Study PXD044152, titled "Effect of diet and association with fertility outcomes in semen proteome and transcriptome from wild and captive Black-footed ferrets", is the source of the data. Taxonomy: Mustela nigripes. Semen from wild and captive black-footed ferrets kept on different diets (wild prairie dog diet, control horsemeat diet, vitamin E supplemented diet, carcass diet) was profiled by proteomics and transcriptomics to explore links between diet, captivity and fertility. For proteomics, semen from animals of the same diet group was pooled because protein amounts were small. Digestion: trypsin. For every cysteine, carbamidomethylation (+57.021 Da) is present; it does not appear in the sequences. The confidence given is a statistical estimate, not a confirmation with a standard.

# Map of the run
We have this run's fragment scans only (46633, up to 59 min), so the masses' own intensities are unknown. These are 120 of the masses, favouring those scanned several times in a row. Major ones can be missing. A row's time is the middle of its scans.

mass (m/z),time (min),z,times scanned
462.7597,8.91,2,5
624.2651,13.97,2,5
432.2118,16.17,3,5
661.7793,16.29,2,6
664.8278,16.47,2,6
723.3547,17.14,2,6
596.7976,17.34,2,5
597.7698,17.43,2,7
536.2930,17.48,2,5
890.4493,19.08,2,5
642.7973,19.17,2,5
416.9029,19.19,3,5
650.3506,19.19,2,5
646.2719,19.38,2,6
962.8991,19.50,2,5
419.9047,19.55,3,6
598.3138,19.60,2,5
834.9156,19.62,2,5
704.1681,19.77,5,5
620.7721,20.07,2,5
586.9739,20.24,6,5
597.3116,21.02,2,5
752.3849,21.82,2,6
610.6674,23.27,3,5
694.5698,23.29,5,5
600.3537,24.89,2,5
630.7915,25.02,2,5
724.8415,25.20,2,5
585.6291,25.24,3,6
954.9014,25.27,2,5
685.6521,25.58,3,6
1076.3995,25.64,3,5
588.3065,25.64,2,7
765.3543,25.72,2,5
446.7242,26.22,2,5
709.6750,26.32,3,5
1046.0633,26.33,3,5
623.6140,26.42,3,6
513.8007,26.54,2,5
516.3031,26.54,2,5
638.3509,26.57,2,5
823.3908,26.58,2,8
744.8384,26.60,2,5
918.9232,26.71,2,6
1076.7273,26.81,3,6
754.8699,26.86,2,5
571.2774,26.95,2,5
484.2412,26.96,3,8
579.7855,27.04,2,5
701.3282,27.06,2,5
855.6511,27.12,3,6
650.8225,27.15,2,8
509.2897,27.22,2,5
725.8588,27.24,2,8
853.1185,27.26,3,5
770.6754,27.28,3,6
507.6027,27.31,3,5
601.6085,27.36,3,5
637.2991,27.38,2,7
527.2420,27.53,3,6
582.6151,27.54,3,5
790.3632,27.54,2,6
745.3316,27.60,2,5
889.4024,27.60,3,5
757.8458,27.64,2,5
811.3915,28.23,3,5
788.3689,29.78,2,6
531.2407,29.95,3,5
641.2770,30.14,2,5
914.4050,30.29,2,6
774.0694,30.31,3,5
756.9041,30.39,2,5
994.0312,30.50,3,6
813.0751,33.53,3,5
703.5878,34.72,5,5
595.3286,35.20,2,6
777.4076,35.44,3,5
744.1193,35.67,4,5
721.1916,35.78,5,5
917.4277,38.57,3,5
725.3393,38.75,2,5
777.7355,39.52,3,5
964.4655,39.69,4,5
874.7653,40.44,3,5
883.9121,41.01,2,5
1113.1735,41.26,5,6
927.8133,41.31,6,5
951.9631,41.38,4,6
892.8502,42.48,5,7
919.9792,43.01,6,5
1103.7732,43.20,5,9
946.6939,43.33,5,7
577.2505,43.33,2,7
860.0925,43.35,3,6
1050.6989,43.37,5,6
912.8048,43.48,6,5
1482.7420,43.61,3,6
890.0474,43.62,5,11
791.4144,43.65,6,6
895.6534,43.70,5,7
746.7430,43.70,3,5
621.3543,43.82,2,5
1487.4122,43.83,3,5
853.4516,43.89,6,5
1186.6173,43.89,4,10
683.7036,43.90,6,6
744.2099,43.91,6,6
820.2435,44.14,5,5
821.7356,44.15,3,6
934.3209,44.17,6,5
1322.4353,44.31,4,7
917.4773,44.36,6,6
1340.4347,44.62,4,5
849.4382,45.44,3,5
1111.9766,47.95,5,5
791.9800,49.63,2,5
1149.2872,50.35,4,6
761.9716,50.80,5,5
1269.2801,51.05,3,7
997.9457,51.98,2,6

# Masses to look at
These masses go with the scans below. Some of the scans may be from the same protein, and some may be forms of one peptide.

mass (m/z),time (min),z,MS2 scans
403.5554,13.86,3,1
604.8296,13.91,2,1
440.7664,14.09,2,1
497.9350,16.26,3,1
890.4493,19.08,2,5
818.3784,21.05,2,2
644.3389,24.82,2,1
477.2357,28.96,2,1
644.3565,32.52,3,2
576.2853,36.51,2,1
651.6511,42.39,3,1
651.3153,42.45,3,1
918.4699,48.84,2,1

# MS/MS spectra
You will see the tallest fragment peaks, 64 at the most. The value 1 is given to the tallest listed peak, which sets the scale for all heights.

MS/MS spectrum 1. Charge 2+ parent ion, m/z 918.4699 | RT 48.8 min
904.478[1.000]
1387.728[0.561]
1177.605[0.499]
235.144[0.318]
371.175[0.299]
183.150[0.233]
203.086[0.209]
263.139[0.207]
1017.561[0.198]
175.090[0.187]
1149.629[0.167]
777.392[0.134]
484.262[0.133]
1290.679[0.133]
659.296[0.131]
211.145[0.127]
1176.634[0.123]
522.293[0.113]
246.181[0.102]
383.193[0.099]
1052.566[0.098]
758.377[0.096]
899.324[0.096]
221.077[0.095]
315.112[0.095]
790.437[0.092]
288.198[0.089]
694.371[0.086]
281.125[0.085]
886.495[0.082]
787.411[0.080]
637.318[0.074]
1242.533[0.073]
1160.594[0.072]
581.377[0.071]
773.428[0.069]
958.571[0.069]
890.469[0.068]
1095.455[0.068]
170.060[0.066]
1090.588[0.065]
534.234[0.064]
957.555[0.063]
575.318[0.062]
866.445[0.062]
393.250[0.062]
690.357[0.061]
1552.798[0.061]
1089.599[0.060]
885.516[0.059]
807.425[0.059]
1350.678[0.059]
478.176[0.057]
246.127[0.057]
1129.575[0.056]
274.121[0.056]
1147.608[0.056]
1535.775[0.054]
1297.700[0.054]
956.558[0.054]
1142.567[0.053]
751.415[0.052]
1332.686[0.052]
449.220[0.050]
Proposed peptides:
- YVWPICLPGLDFEVK (99%)
Peak identities:
904.478[1.000] y8
1387.728[0.561] y12
1177.605[0.499] y10
235.144[0.318] a2
371.175[0.299] internal-PIC
183.150[0.233] internal-PI-CO
203.086[0.209] n/a
263.139[0.207] b2
1017.561[0.198] y9
175.090[0.187] n/a
1149.629[0.167] n/a
777.392[0.134] n/a
484.262[0.133] internal-PICL
1290.679[0.133] y11
659.296[0.131] n/a
211.145[0.127] internal-PI
1176.634[0.123] n/a
522.293[0.113] y4
246.181[0.102] y2
383.193[0.099] internal-PGLD
1052.566[0.098] n/a
758.377[0.096] n/a
899.324[0.096] n/a
221.077[0.095] n/a
315.112[0.095] n/a
790.437[0.092] n/a
288.198[0.089] n/a
694.371[0.086] y12^2
281.125[0.085] n/a
886.495[0.082] n/a
787.411[0.080] y13^2
637.318[0.074] y5
1242.533[0.073] n/a
1160.594[0.072] n/a
581.377[0.071] n/a
773.428[0.069] n/a
958.571[0.069] n/a
890.469[0.068] n/a
1095.455[0.068] n/a
170.060[0.066] n/a
1090.588[0.065] n/a
534.234[0.064] n/a
957.555[0.063] n/a
575.318[0.062] n/a
866.445[0.062] n/a
393.250[0.062] n/a
690.357[0.061] n/a
1552.798[0.061] n/a
1089.599[0.060] n/a
885.516[0.059] n/a
807.425[0.059] y7
1350.678[0.059] n/a
478.176[0.057] n/a
246.127[0.057] internal-IC-CO
1129.575[0.056] n/a
274.121[0.056] internal-IC
1147.608[0.056] n/a
1535.775[0.054] n/a
1297.700[0.054] n/a
956.558[0.054] n/a
1142.567[0.053] n/a
751.415[0.052] n/a
1332.686[0.052] n/a
449.220[0.050] b3

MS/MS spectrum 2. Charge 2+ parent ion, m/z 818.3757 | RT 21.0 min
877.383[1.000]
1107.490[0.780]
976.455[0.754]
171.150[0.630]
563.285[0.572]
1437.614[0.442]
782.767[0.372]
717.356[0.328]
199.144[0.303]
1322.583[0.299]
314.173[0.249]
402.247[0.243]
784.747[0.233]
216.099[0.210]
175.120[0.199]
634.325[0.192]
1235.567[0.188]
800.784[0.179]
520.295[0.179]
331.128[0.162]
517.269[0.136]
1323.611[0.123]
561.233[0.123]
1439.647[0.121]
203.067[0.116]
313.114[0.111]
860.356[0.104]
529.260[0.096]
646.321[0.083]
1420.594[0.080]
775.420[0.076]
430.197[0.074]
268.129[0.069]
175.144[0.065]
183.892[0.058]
Proposed peptides:
- VVDSQMVCAEDLNR (99%)
Peak identities:
877.383[1.000] y7
1107.490[0.780] y9
976.455[0.754] y8
171.150[0.630] a2
563.285[0.572] n/a
1437.614[0.442] y12
782.767[0.372] n/a
717.356[0.328] y6
199.144[0.303] b2
1322.583[0.299] y11
314.173[0.249] b3
402.247[0.243] y3
784.747[0.233] n/a
216.099[0.210] internal-SQ
175.120[0.199] y1
634.325[0.192] n/a
1235.567[0.188] y10
800.784[0.179] n/a
520.295[0.179] n/a
331.128[0.162] internal-DSQ
517.269[0.136] y4
1323.611[0.123] n/a
561.233[0.123] n/a
1439.647[0.121] n/a
203.067[0.116] internal-DS
313.114[0.111] internal-DSQ-H2O
860.356[0.104] y7-NH3
529.260[0.096] b5
646.321[0.083] y5
1420.594[0.080] y12-NH3
775.420[0.076] n/a
430.197[0.074] y7-H2O^2
268.129[0.069] n/a
175.144[0.065] n/a
183.892[0.058] n/a

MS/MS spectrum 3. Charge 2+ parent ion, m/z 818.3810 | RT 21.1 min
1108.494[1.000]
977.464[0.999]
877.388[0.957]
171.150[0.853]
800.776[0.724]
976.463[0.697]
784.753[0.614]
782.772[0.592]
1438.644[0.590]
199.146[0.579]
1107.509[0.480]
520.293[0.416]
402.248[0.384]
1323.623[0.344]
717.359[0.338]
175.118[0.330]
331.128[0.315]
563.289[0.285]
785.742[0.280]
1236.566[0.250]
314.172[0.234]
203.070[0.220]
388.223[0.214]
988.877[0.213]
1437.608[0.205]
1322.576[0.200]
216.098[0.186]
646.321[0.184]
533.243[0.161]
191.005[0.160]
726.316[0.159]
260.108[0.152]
Same precursor as scan 2 and at about the same time. Recurring here: that scan's y3, y5, y6, y7, y8, y9, y11 and y12.
Proposed peptides:
- VVDSQMVCAEDLNR (90%)
Peak identities:
1108.494[1.000] n/a
977.464[0.999] n/a
877.388[0.957] y7
171.150[0.853] a2
800.776[0.724] n/a
976.463[0.697] y8
784.753[0.614] n/a
782.772[0.592] n/a
1438.644[0.590] n/a
199.146[0.579] b2
1107.509[0.480] y9
520.293[0.416] n/a
402.248[0.384] y3
1323.623[0.344] n/a
717.359[0.338] y6
175.118[0.330] y1
331.128[0.315] internal-DSQ
563.289[0.285] n/a
785.742[0.280] n/a
1236.566[0.250] n/a
314.172[0.234] b3
203.070[0.220] n/a
388.223[0.214] n/a
988.877[0.213] n/a
1437.608[0.205] y12
1322.576[0.200] y11
216.098[0.186] internal-SQ
646.321[0.184] y5
533.243[0.161] n/a
191.005[0.160] n/a
726.316[0.159] n/a
260.108[0.152] internal-QM

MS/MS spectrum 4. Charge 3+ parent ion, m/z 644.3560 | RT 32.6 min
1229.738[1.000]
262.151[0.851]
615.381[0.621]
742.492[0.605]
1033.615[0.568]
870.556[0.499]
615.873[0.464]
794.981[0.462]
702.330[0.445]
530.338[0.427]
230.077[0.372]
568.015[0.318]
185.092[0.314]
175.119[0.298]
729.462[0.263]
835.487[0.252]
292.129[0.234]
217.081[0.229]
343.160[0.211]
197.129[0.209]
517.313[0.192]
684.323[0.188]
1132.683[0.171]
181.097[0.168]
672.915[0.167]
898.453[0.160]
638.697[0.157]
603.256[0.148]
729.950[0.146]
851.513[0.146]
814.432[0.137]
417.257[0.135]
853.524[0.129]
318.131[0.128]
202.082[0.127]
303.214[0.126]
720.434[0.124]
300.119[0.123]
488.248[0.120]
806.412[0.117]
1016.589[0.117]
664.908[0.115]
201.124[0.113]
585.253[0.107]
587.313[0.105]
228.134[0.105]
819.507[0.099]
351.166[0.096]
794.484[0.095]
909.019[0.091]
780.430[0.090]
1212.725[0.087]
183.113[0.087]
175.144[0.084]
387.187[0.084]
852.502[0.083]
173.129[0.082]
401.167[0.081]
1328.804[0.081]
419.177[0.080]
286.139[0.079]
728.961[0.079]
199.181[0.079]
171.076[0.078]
Proposed peptides:
- SPTTSEVPVYQVILNKR (99%)
Peak identities:
1229.738[1.000] y10
262.151[0.851] n/a
615.381[0.621] n/a
742.492[0.605] y6
1033.615[0.568] y8
870.556[0.499] y7
615.873[0.464] n/a
794.981[0.462] n/a
702.330[0.445] b7
530.338[0.427] y4
230.077[0.372] n/a
568.015[0.318] n/a
185.092[0.314] b2
175.119[0.298] y1
729.462[0.263] n/a
835.487[0.252] n/a
292.129[0.234] internal-YQ
217.081[0.229] internal-SE
343.160[0.211] n/a
197.129[0.209] internal-VP
517.313[0.192] y8^2
684.323[0.188] b7-H2O
1132.683[0.171] y9
181.097[0.168] n/a
672.915[0.167] n/a
898.453[0.160] b9
638.697[0.157] n/a
603.256[0.148] b6
729.950[0.146] n/a
851.513[0.146] n/a
814.432[0.137] n/a
417.257[0.135] y3
853.524[0.129] y7-NH3
318.131[0.128] internal-TSE
202.082[0.127] n/a
303.214[0.126] y2
720.434[0.124] n/a
300.119[0.123] internal-TSE-H2O
488.248[0.120] internal-PVYQ
806.412[0.117] n/a
1016.589[0.117] y8-NH3
664.908[0.115] y11^2
201.124[0.113] n/a
585.253[0.107] b6-H2O
587.313[0.105] n/a
228.134[0.105] internal-QV
819.507[0.099] n/a
351.166[0.096] n/a
794.484[0.095] n/a
909.019[0.091] n/a
780.430[0.090] n/a
1212.725[0.087] n/a
183.113[0.087] n/a
175.144[0.084] n/a
387.187[0.084] b4
852.502[0.083] n/a
173.129[0.082] n/a
401.167[0.081] n/a
1328.804[0.081] y11
419.177[0.080] internal-TTSE
286.139[0.079] b3
728.961[0.079] n/a
199.181[0.079] n/a
171.076[0.078] n/a

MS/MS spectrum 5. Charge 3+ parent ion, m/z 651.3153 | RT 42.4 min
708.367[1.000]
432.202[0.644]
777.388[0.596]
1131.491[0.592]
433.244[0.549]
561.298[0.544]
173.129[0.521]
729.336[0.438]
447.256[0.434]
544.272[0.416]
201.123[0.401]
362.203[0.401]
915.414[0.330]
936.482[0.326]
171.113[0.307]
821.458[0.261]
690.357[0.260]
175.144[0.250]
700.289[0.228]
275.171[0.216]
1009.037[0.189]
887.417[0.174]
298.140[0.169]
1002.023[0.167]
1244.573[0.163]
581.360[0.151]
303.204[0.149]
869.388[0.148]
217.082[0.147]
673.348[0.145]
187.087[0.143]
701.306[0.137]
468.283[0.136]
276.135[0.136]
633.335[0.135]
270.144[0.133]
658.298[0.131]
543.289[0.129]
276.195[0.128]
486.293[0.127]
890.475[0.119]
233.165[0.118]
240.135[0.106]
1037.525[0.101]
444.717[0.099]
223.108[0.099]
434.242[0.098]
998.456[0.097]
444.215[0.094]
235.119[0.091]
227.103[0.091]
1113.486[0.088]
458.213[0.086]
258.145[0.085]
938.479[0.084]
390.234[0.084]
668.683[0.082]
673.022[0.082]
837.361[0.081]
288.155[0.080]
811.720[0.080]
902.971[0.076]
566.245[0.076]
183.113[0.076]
Proposed peptides:
- FFHPEAWTDLFQASGAK (99%)
Peak identities:
708.367[1.000] y7
432.202[0.644] b3
777.388[0.596] n/a
1131.491[0.592] b9
433.244[0.549] y5
561.298[0.544] y6
173.129[0.521] n/a
729.336[0.438] b6
447.256[0.434] n/a
544.272[0.416] y6-NH3
201.123[0.401] y2-NH3
362.203[0.401] y4
915.414[0.330] b7
936.482[0.326] y9
171.113[0.307] n/a
821.458[0.261] y8
690.357[0.260] y7-H2O
175.144[0.250] n/a
700.289[0.228] internal-PEAWTD
275.171[0.216] y3
1009.037[0.189] n/a
887.417[0.174] a7
298.140[0.169] internal-PEA
1002.023[0.167] n/a
1244.573[0.163] b10
581.360[0.151] n/a
303.204[0.149] n/a
869.388[0.148] n/a
217.082[0.147] internal-TD
673.348[0.145] n/a
187.087[0.143] n/a
701.306[0.137] n/a
468.283[0.136] n/a
276.135[0.136] internal-FQ
633.335[0.135] n/a
270.144[0.133] n/a
658.298[0.131] b5
543.289[0.129] y6-H2O
276.195[0.128] n/a
486.293[0.127] n/a
890.475[0.119] n/a
233.165[0.118] n/a
240.135[0.106] n/a
1037.525[0.101] y10
444.717[0.099] n/a
223.108[0.099] n/a
434.242[0.098] n/a
998.456[0.097] b8-H2O
444.215[0.094] n/a
235.119[0.091] internal-HP
227.103[0.091] internal-PE
1113.486[0.088] b9-H2O
458.213[0.086] b7^2
258.145[0.085] y3-NH3
938.479[0.084] n/a
390.234[0.084] n/a
668.683[0.082] n/a
673.022[0.082] n/a
837.361[0.081] n/a
288.155[0.080] n/a
811.720[0.080] n/a
902.971[0.076] n/a
566.245[0.076] b9^2
183.113[0.076] n/a

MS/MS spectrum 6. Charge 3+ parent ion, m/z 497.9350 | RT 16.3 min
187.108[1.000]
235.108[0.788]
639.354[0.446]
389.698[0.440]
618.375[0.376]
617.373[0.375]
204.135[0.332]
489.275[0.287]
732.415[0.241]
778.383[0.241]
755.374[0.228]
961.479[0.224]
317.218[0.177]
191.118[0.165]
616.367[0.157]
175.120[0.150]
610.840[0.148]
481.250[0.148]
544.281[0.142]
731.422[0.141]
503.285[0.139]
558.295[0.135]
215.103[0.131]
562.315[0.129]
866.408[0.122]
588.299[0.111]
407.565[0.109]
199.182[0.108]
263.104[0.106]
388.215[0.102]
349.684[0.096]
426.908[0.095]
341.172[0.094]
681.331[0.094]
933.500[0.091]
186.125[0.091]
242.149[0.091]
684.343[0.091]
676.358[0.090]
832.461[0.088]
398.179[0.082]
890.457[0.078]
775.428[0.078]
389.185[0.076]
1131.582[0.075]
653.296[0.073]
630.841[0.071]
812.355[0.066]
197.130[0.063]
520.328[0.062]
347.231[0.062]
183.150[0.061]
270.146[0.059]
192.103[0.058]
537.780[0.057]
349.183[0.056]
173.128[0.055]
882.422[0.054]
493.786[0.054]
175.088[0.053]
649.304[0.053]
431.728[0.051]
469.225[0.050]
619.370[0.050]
Proposed peptides:
- DVGPHRDLVGELGK (99%)
Peak identities:
187.108[1.000] a2
235.108[0.788] n/a
639.354[0.446] y12^2
389.698[0.440] n/a
618.375[0.376] n/a
617.373[0.375] n/a
204.135[0.332] y2
489.275[0.287] n/a
732.415[0.241] n/a
778.383[0.241] n/a
755.374[0.228] n/a
961.479[0.224] n/a
317.218[0.177] y3
191.118[0.165] n/a
616.367[0.157] n/a
175.120[0.150] n/a
610.840[0.148] y11^2
481.250[0.148] n/a
544.281[0.142] n/a
731.422[0.141] n/a
503.285[0.139] y5
558.295[0.135] n/a
215.103[0.131] b2
562.315[0.129] y10^2
866.408[0.122] n/a
588.299[0.111] b11^2
407.565[0.109] y11^3
199.182[0.108] n/a
263.104[0.106] n/a
388.215[0.102] n/a
349.684[0.096] n/a
426.908[0.095] n/a
341.172[0.094] n/a
681.331[0.094] n/a
933.500[0.091] n/a
186.125[0.091] y2-H2O
242.149[0.091] n/a
684.343[0.091] n/a
676.358[0.090] n/a
832.461[0.088] n/a
398.179[0.082] n/a
890.457[0.078] b8
775.428[0.078] n/a
389.185[0.076] b7^2
1131.582[0.075] n/a
653.296[0.073] n/a
630.841[0.071] y12-NH3^2
812.355[0.066] n/a
197.130[0.063] n/a
520.328[0.062] n/a
347.231[0.062] n/a
183.150[0.061] n/a
270.146[0.059] n/a
192.103[0.058] n/a
537.780[0.057] n/a
349.183[0.056] n/a
173.128[0.055] n/a
882.422[0.054] n/a
493.786[0.054] y9^2
175.088[0.053] n/a
649.304[0.053] n/a
431.728[0.051] n/a
469.225[0.050] n/a
619.370[0.050] n/a

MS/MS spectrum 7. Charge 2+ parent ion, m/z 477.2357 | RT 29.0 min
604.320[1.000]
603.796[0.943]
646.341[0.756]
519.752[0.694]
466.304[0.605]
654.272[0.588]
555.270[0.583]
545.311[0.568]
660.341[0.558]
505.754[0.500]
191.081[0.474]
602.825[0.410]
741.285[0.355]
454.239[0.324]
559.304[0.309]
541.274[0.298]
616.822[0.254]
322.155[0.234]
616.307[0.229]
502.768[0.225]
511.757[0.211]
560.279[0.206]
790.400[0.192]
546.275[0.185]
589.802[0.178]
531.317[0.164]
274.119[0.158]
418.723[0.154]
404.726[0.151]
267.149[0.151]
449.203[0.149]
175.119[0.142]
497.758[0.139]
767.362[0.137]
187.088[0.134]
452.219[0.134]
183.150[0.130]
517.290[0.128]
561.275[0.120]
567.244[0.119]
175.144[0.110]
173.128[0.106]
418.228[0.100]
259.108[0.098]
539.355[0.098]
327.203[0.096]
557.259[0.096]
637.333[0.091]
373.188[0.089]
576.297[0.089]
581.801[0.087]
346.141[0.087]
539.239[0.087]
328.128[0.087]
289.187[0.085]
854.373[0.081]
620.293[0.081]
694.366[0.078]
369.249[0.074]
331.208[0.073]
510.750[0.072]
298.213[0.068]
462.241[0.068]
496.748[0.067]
Proposed peptides:
- YWSWVGR (90%)
Peak identities:
604.320[1.000] y5
603.796[0.943] n/a
646.341[0.756] n/a
519.752[0.694] n/a
466.304[0.605] n/a
654.272[0.588] n/a
555.270[0.583] n/a
545.311[0.568] n/a
660.341[0.558] n/a
505.754[0.500] n/a
191.081[0.474] n/a
602.825[0.410] n/a
741.285[0.355] n/a
454.239[0.324] n/a
559.304[0.309] n/a
541.274[0.298] n/a
616.822[0.254] n/a
322.155[0.234] a2
616.307[0.229] n/a
502.768[0.225] n/a
511.757[0.211] n/a
560.279[0.206] n/a
790.400[0.192] y6
546.275[0.185] n/a
589.802[0.178] n/a
531.317[0.164] n/a
274.119[0.158] n/a
418.723[0.154] n/a
404.726[0.151] n/a
267.149[0.151] n/a
449.203[0.149] n/a
175.119[0.142] y1
497.758[0.139] n/a
767.362[0.137] n/a
187.088[0.134] n/a
452.219[0.134] n/a
183.150[0.130] n/a
517.290[0.128] y4
561.275[0.120] n/a
567.244[0.119] n/a
175.144[0.110] n/a
173.128[0.106] n/a
418.228[0.100] n/a
259.108[0.098] n/a
539.355[0.098] n/a
327.203[0.096] n/a
557.259[0.096] n/a
637.333[0.091] n/a
373.188[0.089] n/a
576.297[0.089] n/a
581.801[0.087] n/a
346.141[0.087] n/a
539.239[0.087] n/a
328.128[0.087] n/a
289.187[0.085] n/a
854.373[0.081] n/a
620.293[0.081] n/a
694.366[0.078] n/a
369.249[0.074] n/a
331.208[0.073] y3
510.750[0.072] n/a
298.213[0.068] n/a
462.241[0.068] n/a
496.748[0.067] n/a

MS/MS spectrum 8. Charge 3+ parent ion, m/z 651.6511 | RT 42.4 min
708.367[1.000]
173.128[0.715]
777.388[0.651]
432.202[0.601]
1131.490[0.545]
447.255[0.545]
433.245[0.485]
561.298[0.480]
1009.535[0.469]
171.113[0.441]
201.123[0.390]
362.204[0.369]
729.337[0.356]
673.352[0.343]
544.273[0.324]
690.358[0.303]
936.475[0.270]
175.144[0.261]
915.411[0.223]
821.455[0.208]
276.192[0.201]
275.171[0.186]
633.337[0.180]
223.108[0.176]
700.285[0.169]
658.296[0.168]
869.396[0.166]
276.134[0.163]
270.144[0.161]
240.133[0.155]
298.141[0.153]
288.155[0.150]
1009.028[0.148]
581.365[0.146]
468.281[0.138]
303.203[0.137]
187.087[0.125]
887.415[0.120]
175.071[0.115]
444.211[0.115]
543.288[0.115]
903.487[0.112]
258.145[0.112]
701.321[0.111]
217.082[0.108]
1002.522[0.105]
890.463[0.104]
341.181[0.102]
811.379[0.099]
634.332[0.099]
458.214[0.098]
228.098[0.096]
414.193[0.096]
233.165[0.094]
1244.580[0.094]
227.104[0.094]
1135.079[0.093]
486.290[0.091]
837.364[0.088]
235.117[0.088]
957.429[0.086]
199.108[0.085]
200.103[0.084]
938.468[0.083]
Proposed peptides:
- FFHPEAWTDLFQASGAK isolated at M+1 (99%)
Peak identities:
708.367[1.000] y7
173.128[0.715] n/a
777.388[0.651] n/a
432.202[0.601] b3
1131.490[0.545] b9
447.255[0.545] n/a
433.245[0.485] y5
561.298[0.480] y6
1009.535[0.469] n/a
171.113[0.441] n/a
201.123[0.390] y2-NH3
362.204[0.369] y4
729.337[0.356] b6
673.352[0.343] n/a
544.273[0.324] y6-NH3
690.358[0.303] y7-H2O
936.475[0.270] y9
175.144[0.261] n/a
915.411[0.223] b7
821.455[0.208] y8
276.192[0.201] n/a
275.171[0.186] y3
633.337[0.180] n/a
223.108[0.176] n/a
700.285[0.169] n/a
658.296[0.168] b5
869.396[0.166] n/a
276.134[0.163] internal-FQ
270.144[0.161] n/a
240.133[0.155] n/a
298.141[0.153] internal-PEA
288.155[0.150] n/a
1009.028[0.148] n/a
581.365[0.146] n/a
468.281[0.138] n/a
303.203[0.137] n/a
187.087[0.125] n/a
887.415[0.120] a7
175.071[0.115] n/a
444.211[0.115] n/a
543.288[0.115] y6-H2O
903.487[0.112] n/a
258.145[0.112] y3-NH3
701.321[0.111] n/a
217.082[0.108] internal-TD
1002.522[0.105] n/a
890.463[0.104] n/a
341.181[0.102] n/a
811.379[0.099] n/a
634.332[0.099] n/a
458.214[0.098] b7^2
228.098[0.096] n/a
414.193[0.096] b3-H2O
233.165[0.094] n/a
1244.580[0.094] b10
227.104[0.094] internal-PE
1135.079[0.093] n/a
486.290[0.091] n/a
837.364[0.088] n/a
235.117[0.088] internal-HP
957.429[0.086] n/a
199.108[0.085] internal-PE-CO
200.103[0.084] internal-QA
938.468[0.083] n/a

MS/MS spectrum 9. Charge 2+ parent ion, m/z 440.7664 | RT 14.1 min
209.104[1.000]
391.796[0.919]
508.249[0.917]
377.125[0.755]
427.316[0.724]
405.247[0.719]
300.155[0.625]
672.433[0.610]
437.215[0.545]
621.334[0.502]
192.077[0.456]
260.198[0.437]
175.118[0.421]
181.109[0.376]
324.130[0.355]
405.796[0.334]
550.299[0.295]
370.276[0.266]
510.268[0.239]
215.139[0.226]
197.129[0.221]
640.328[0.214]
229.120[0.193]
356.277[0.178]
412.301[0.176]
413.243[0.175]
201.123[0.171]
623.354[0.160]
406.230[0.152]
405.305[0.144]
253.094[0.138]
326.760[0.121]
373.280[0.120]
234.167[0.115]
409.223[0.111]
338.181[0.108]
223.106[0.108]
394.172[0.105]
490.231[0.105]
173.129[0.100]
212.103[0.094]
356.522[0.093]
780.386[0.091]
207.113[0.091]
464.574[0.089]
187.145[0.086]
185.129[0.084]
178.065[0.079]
Proposed peptides:
- AHDIALLK (99%)
Peak identities:
209.104[1.000] b2
391.796[0.919] n/a
508.249[0.917] b5
377.125[0.755] n/a
427.316[0.724] n/a
405.247[0.719] y7^2
300.155[0.625] internal-DIA
672.433[0.610] y6
437.215[0.545] b4
621.334[0.502] b6
192.077[0.456] n/a
260.198[0.437] y2
175.118[0.421] n/a
181.109[0.376] a2
324.130[0.355] b3
405.796[0.334] n/a
550.299[0.295] n/a
370.276[0.266] n/a
510.268[0.239] n/a
215.139[0.226] n/a
197.129[0.221] n/a
640.328[0.214] n/a
229.120[0.193] n/a
356.277[0.178] n/a
412.301[0.176] n/a
413.243[0.175] internal-DIAL
201.123[0.171] n/a
623.354[0.160] n/a
406.230[0.152] n/a
405.305[0.144] n/a
253.094[0.138] n/a
326.760[0.121] n/a
373.280[0.120] y3
234.167[0.115] n/a
409.223[0.111] n/a
338.181[0.108] n/a
223.106[0.108] n/a
394.172[0.105] n/a
490.231[0.105] n/a
173.129[0.100] n/a
212.103[0.094] n/a
356.522[0.093] n/a
780.386[0.091] n/a
207.113[0.091] n/a
464.574[0.089] n/a
187.145[0.086] n/a
185.129[0.084] n/a
178.065[0.079] n/a

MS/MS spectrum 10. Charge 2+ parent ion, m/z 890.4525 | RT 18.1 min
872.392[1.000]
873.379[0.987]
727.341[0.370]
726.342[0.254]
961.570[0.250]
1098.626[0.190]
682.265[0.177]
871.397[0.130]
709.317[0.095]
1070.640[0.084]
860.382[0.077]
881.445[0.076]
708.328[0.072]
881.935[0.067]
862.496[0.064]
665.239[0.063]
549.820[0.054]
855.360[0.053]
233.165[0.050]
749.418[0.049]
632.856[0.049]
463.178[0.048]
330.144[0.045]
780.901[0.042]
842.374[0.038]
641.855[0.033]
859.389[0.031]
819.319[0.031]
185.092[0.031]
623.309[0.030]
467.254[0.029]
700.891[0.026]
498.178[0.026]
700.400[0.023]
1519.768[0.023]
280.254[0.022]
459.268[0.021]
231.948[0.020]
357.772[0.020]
Proposed peptides: no reliable match

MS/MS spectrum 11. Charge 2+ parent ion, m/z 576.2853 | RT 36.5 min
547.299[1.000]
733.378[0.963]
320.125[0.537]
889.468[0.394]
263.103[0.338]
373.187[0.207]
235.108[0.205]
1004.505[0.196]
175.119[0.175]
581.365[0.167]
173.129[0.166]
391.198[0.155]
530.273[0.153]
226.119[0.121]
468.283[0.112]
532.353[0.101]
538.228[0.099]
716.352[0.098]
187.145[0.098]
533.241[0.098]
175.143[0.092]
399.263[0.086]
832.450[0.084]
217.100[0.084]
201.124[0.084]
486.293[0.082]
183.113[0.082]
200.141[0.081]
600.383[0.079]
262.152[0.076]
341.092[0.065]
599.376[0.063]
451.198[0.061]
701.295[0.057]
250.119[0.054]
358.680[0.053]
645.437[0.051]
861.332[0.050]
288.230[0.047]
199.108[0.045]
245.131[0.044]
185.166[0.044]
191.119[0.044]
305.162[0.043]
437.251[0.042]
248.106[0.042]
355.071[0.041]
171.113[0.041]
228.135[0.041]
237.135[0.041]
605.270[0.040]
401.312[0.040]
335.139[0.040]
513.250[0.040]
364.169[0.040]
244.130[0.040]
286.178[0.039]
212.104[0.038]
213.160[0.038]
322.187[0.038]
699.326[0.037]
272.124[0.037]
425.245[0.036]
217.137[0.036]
Proposed peptides:
- FDGVWPQFR (99%)
Peak identities:
547.299[1.000] y4
733.378[0.963] y5
320.125[0.537] b3
889.468[0.394] y7
263.103[0.338] b2
373.187[0.207] internal-PQF
235.108[0.205] a2
1004.505[0.196] y8
175.119[0.175] y1
581.365[0.167] n/a
173.129[0.166] n/a
391.198[0.155] n/a
530.273[0.153] y4-NH3
226.119[0.121] internal-PQ
468.283[0.112] n/a
532.353[0.101] n/a
538.228[0.099] n/a
716.352[0.098] y5-NH3
187.145[0.098] n/a
533.241[0.098] n/a
175.143[0.092] n/a
399.263[0.086] n/a
832.450[0.084] y6
217.100[0.084] n/a
201.124[0.084] n/a
486.293[0.082] n/a
183.113[0.082] n/a
200.141[0.081] n/a
600.383[0.079] n/a
262.152[0.076] n/a
341.092[0.065] n/a
599.376[0.063] n/a
451.198[0.061] n/a
701.295[0.057] n/a
250.119[0.054] n/a
358.680[0.053] y5-NH3^2
645.437[0.051] n/a
861.332[0.050] n/a
288.230[0.047] n/a
199.108[0.045] n/a
245.131[0.044] n/a
185.166[0.044] n/a
191.119[0.044] n/a
305.162[0.043] y2-NH3
437.251[0.042] n/a
248.106[0.042] n/a
355.071[0.041] n/a
171.113[0.041] n/a
228.135[0.041] n/a
237.135[0.041] n/a
605.270[0.040] b5
401.312[0.040] n/a
335.139[0.040] n/a
513.250[0.040] n/a
364.169[0.040] n/a
244.130[0.040] n/a
286.178[0.039] n/a
212.104[0.038] n/a
213.160[0.038] n/a
322.187[0.038] y2
699.326[0.037] n/a
272.124[0.037] internal-DGV
425.245[0.036] n/a
217.137[0.036] n/a

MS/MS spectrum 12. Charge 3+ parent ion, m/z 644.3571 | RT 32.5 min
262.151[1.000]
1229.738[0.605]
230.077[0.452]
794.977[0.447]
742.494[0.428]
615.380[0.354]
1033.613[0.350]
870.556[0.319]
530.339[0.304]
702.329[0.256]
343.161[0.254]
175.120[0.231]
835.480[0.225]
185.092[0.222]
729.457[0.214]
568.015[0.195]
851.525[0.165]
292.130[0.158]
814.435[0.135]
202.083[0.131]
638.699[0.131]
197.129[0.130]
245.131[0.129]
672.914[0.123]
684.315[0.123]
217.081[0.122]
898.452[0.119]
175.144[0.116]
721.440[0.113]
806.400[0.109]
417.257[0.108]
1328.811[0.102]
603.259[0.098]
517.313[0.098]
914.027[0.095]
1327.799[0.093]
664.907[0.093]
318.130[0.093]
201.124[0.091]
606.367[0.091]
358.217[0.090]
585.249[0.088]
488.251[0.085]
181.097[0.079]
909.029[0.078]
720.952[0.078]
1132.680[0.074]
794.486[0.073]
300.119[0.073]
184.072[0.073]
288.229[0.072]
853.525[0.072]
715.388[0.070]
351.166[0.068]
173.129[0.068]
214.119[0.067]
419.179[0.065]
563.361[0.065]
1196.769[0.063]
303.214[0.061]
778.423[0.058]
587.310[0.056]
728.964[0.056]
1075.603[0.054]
Same precursor as scan 4 and at about the same time. Shared peaks include scan 4's y6, y7, y8, y8^2, y9, y10, y11 and y11^2.
Proposed peptides:
- SPTTSEVPVYQVILNKR (99%)
Peak identities:
262.151[1.000] n/a
1229.738[0.605] y10
230.077[0.452] n/a
794.977[0.447] n/a
742.494[0.428] y6
615.380[0.354] y10^2
1033.613[0.350] y8
870.556[0.319] y7
530.339[0.304] y4
702.329[0.256] b7
343.161[0.254] n/a
175.120[0.231] y1
835.480[0.225] n/a
185.092[0.222] b2
729.457[0.214] n/a
568.015[0.195] n/a
851.525[0.165] n/a
292.130[0.158] n/a
814.435[0.135] n/a
202.083[0.131] n/a
638.699[0.131] n/a
197.129[0.130] n/a
245.131[0.129] n/a
672.914[0.123] n/a
684.315[0.123] b7-H2O
217.081[0.122] n/a
898.452[0.119] b9
175.144[0.116] n/a
721.440[0.113] n/a
806.400[0.109] n/a
417.257[0.108] y3
1328.811[0.102] y11
603.259[0.098] b6
517.313[0.098] y8^2
914.027[0.095] n/a
1327.799[0.093] n/a
664.907[0.093] y11^2
318.130[0.093] internal-TSE
201.124[0.091] n/a
606.367[0.091] n/a
358.217[0.090] n/a
585.249[0.088] b6-H2O
488.251[0.085] internal-PVYQ
181.097[0.079] n/a
909.029[0.078] n/a
720.952[0.078] n/a
1132.680[0.074] y9
794.486[0.073] n/a
300.119[0.073] internal-TSE-H2O
184.072[0.073] n/a
288.229[0.072] n/a
853.525[0.072] y7-NH3
715.388[0.070] n/a
351.166[0.068] n/a
173.129[0.068] n/a
214.119[0.067] n/a
419.179[0.065] internal-TTSE
563.361[0.065] n/a
1196.769[0.063] n/a
303.214[0.061] y2
778.423[0.058] n/a
587.310[0.056] n/a
728.964[0.056] n/a
1075.603[0.054] n/a

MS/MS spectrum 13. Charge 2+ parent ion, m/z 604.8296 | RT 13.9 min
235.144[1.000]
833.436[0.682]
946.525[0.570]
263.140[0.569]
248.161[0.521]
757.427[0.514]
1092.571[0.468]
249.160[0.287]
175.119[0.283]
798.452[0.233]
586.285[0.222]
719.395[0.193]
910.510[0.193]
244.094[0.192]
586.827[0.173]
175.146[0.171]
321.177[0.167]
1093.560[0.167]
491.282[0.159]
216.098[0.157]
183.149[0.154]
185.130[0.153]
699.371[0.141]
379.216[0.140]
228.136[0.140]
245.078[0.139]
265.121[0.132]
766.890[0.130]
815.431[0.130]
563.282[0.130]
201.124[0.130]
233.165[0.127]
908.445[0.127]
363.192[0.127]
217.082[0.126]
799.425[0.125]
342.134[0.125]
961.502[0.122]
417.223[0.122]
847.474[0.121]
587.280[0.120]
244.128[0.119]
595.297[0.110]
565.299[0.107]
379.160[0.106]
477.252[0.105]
Proposed peptides:
- VYINLDKDTK (99%)
Peak identities:
235.144[1.000] a2
833.436[0.682] y7
946.525[0.570] y8
263.140[0.569] b2
248.161[0.521] y2
757.427[0.514] n/a
1092.571[0.468] n/a
249.160[0.287] n/a
175.119[0.283] n/a
798.452[0.233] n/a
586.285[0.222] n/a
719.395[0.193] y6
910.510[0.193] n/a
244.094[0.192] n/a
586.827[0.173] n/a
175.146[0.171] n/a
321.177[0.167] n/a
1093.560[0.167] n/a
491.282[0.159] y4
216.098[0.157] n/a
183.149[0.154] n/a
185.130[0.153] n/a
699.371[0.141] n/a
379.216[0.140] n/a
228.136[0.140] internal-IN
245.078[0.139] n/a
265.121[0.132] n/a
766.890[0.130] n/a
815.431[0.130] y7-H2O
563.282[0.130] n/a
201.124[0.130] n/a
233.165[0.127] n/a
908.445[0.127] n/a
363.192[0.127] y3
217.082[0.126] internal-DT
799.425[0.125] n/a
342.134[0.125] n/a
961.502[0.122] b8
417.223[0.122] y7^2
847.474[0.121] n/a
587.280[0.120] n/a
244.128[0.119] internal-DK
595.297[0.110] n/a
565.299[0.107] n/a
379.160[0.106] n/a
477.252[0.105] n/a

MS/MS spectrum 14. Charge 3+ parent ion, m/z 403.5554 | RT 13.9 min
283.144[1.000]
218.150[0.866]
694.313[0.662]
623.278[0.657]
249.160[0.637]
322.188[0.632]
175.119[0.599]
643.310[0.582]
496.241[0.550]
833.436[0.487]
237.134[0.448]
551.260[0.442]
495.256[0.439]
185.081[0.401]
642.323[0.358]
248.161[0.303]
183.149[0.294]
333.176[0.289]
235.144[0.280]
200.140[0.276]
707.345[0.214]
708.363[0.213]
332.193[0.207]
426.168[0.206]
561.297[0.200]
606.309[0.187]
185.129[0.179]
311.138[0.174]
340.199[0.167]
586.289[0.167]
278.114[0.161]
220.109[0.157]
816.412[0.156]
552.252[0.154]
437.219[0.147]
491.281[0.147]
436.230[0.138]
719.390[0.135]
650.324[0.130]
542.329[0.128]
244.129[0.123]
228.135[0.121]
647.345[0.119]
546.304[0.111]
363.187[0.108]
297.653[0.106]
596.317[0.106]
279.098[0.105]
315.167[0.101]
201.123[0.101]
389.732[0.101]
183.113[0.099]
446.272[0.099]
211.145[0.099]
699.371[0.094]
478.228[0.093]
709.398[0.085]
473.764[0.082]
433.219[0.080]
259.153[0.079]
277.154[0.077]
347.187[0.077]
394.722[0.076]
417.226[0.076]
The same neutral mass as scan 13, at another charge and at about the same time. Recurring here: that scan's y2, y3, y4, y6, y7 and y7^2.
Proposed peptides:
- VYINLDKDTK (90%)
Peak identities:
283.144[1.000] n/a
218.150[0.866] n/a
694.313[0.662] n/a
623.278[0.657] n/a
249.160[0.637] n/a
322.188[0.632] n/a
175.119[0.599] n/a
643.310[0.582] n/a
496.241[0.550] n/a
833.436[0.487] y7
237.134[0.448] n/a
551.260[0.442] n/a
495.256[0.439] n/a
185.081[0.401] n/a
642.323[0.358] n/a
248.161[0.303] y2
183.149[0.294] n/a
333.176[0.289] n/a
235.144[0.280] a2
200.140[0.276] n/a
707.345[0.214] n/a
708.363[0.213] n/a
332.193[0.207] n/a
426.168[0.206] n/a
561.297[0.200] n/a
606.309[0.187] y5
185.129[0.179] n/a
311.138[0.174] n/a
340.199[0.167] n/a
586.289[0.167] n/a
278.114[0.161] n/a
220.109[0.157] n/a
816.412[0.156] y7-NH3
552.252[0.154] n/a
437.219[0.147] n/a
491.281[0.147] y4
436.230[0.138] n/a
719.390[0.135] y6
650.324[0.130] n/a
542.329[0.128] n/a
244.129[0.123] n/a
228.135[0.121] n/a
647.345[0.119] n/a
546.304[0.111] n/a
363.187[0.108] y3
297.653[0.106] n/a
596.317[0.106] n/a
279.098[0.105] n/a
315.167[0.101] n/a
201.123[0.101] n/a
389.732[0.101] n/a
183.113[0.099] n/a
446.272[0.099] n/a
211.145[0.099] n/a
699.371[0.094] n/a
478.228[0.093] n/a
709.398[0.085] n/a
473.764[0.082] y8^2
433.219[0.080] n/a
259.153[0.079] n/a
277.154[0.077] n/a
347.187[0.077] n/a
394.722[0.076] n/a
417.226[0.076] y7^2

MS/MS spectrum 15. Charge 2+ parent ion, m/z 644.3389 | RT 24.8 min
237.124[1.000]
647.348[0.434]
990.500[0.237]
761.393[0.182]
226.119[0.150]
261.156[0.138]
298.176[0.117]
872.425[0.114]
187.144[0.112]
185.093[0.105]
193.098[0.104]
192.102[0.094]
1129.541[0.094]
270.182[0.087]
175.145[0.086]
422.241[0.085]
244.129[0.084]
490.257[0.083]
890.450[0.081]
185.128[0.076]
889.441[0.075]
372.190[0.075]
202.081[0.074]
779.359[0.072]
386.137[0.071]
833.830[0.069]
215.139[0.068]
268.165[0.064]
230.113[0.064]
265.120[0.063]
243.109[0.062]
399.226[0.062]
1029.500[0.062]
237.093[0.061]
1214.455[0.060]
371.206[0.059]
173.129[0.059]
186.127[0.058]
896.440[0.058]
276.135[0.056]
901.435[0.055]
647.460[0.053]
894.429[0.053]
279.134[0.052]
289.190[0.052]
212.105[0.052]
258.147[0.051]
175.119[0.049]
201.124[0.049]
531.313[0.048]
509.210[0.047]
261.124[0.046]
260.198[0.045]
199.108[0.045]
Proposed peptides:
- [Acetyl]-AALTQNPQFQK (99%)
Peak identities:
237.124[1.000] n/a
647.348[0.434] y5
990.500[0.237] y8
761.393[0.182] y6
226.119[0.150] n/a
261.156[0.138] n/a
298.176[0.117] b3
872.425[0.114] y7-NH3
187.144[0.112] n/a
185.093[0.105] b2
193.098[0.104] n/a
192.102[0.094] n/a
1129.541[0.094] n/a
270.182[0.087] a3
175.145[0.086] n/a
422.241[0.085] y3
244.129[0.084] n/a
490.257[0.083] n/a
890.450[0.081] y7 iso1
185.128[0.076] n/a
889.441[0.075] y7
372.190[0.075] n/a
202.081[0.074] n/a
779.359[0.072] n/a
386.137[0.071] n/a
833.830[0.069] n/a
215.139[0.068] n/a
268.165[0.064] n/a
230.113[0.064] n/a
265.120[0.063] n/a
243.109[0.062] n/a
399.226[0.062] b4
1029.500[0.062] n/a
237.093[0.061] n/a
1214.455[0.060] n/a
371.206[0.059] n/a
173.129[0.059] n/a
186.127[0.058] n/a
896.440[0.058] n/a
276.135[0.056] n/a
901.435[0.055] n/a
647.460[0.053] n/a
894.429[0.053] n/a
279.134[0.052] n/a
289.190[0.052] n/a
212.105[0.052] n/a
258.147[0.051] y2-NH3
175.119[0.049] n/a
201.124[0.049] n/a
531.313[0.048] n/a
509.210[0.047] n/a
261.124[0.046] n/a
260.198[0.045] n/a
199.108[0.045] n/a

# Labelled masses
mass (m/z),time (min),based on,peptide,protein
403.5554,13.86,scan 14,VYINLDKDTK,NDUFS6
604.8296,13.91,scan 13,VYINLDKDTK,NDUFS6
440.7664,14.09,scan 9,AHDIALLK,PRSS50
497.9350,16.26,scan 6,DVGPHRDLVGELGK,FUCA1
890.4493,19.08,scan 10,unknown,-
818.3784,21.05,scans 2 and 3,VVDSQMVCAEDLNR,PRSS50
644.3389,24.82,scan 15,[Acetyl]-AALTQNPQFQK,GPI
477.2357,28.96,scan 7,YWSWVGR,PRSS50
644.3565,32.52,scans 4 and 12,SPTTSEVPVYQVILNKR,PRSS50
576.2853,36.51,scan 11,FDGVWPQFR,PRSS50
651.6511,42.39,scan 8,FFHPEAWTDLFQASGAK isolated at M+1,FUCA1
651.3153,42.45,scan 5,FFHPEAWTDLFQASGAK,FUCA1
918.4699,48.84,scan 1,YVWPICLPGLDFEVK,PRSS50

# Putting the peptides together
- Scans 1, 2, 3, 4, 7, 9, 11 and 12: 6 peptides of Probable threonine protease PRSS50 (PRSS50, M3YUP0, Mustela putorius). These scans cover residues 191-207, 213-227, 237-251, 266-274 and 305-318 of its 398 residues.
- Scans 5, 6 and 8: 2 peptides of Alpha-L-fucosidase (FUCA1, M3YWM9, Mustela putorius). These scans cover residues 111-127 and 154-167 of its 463 residues.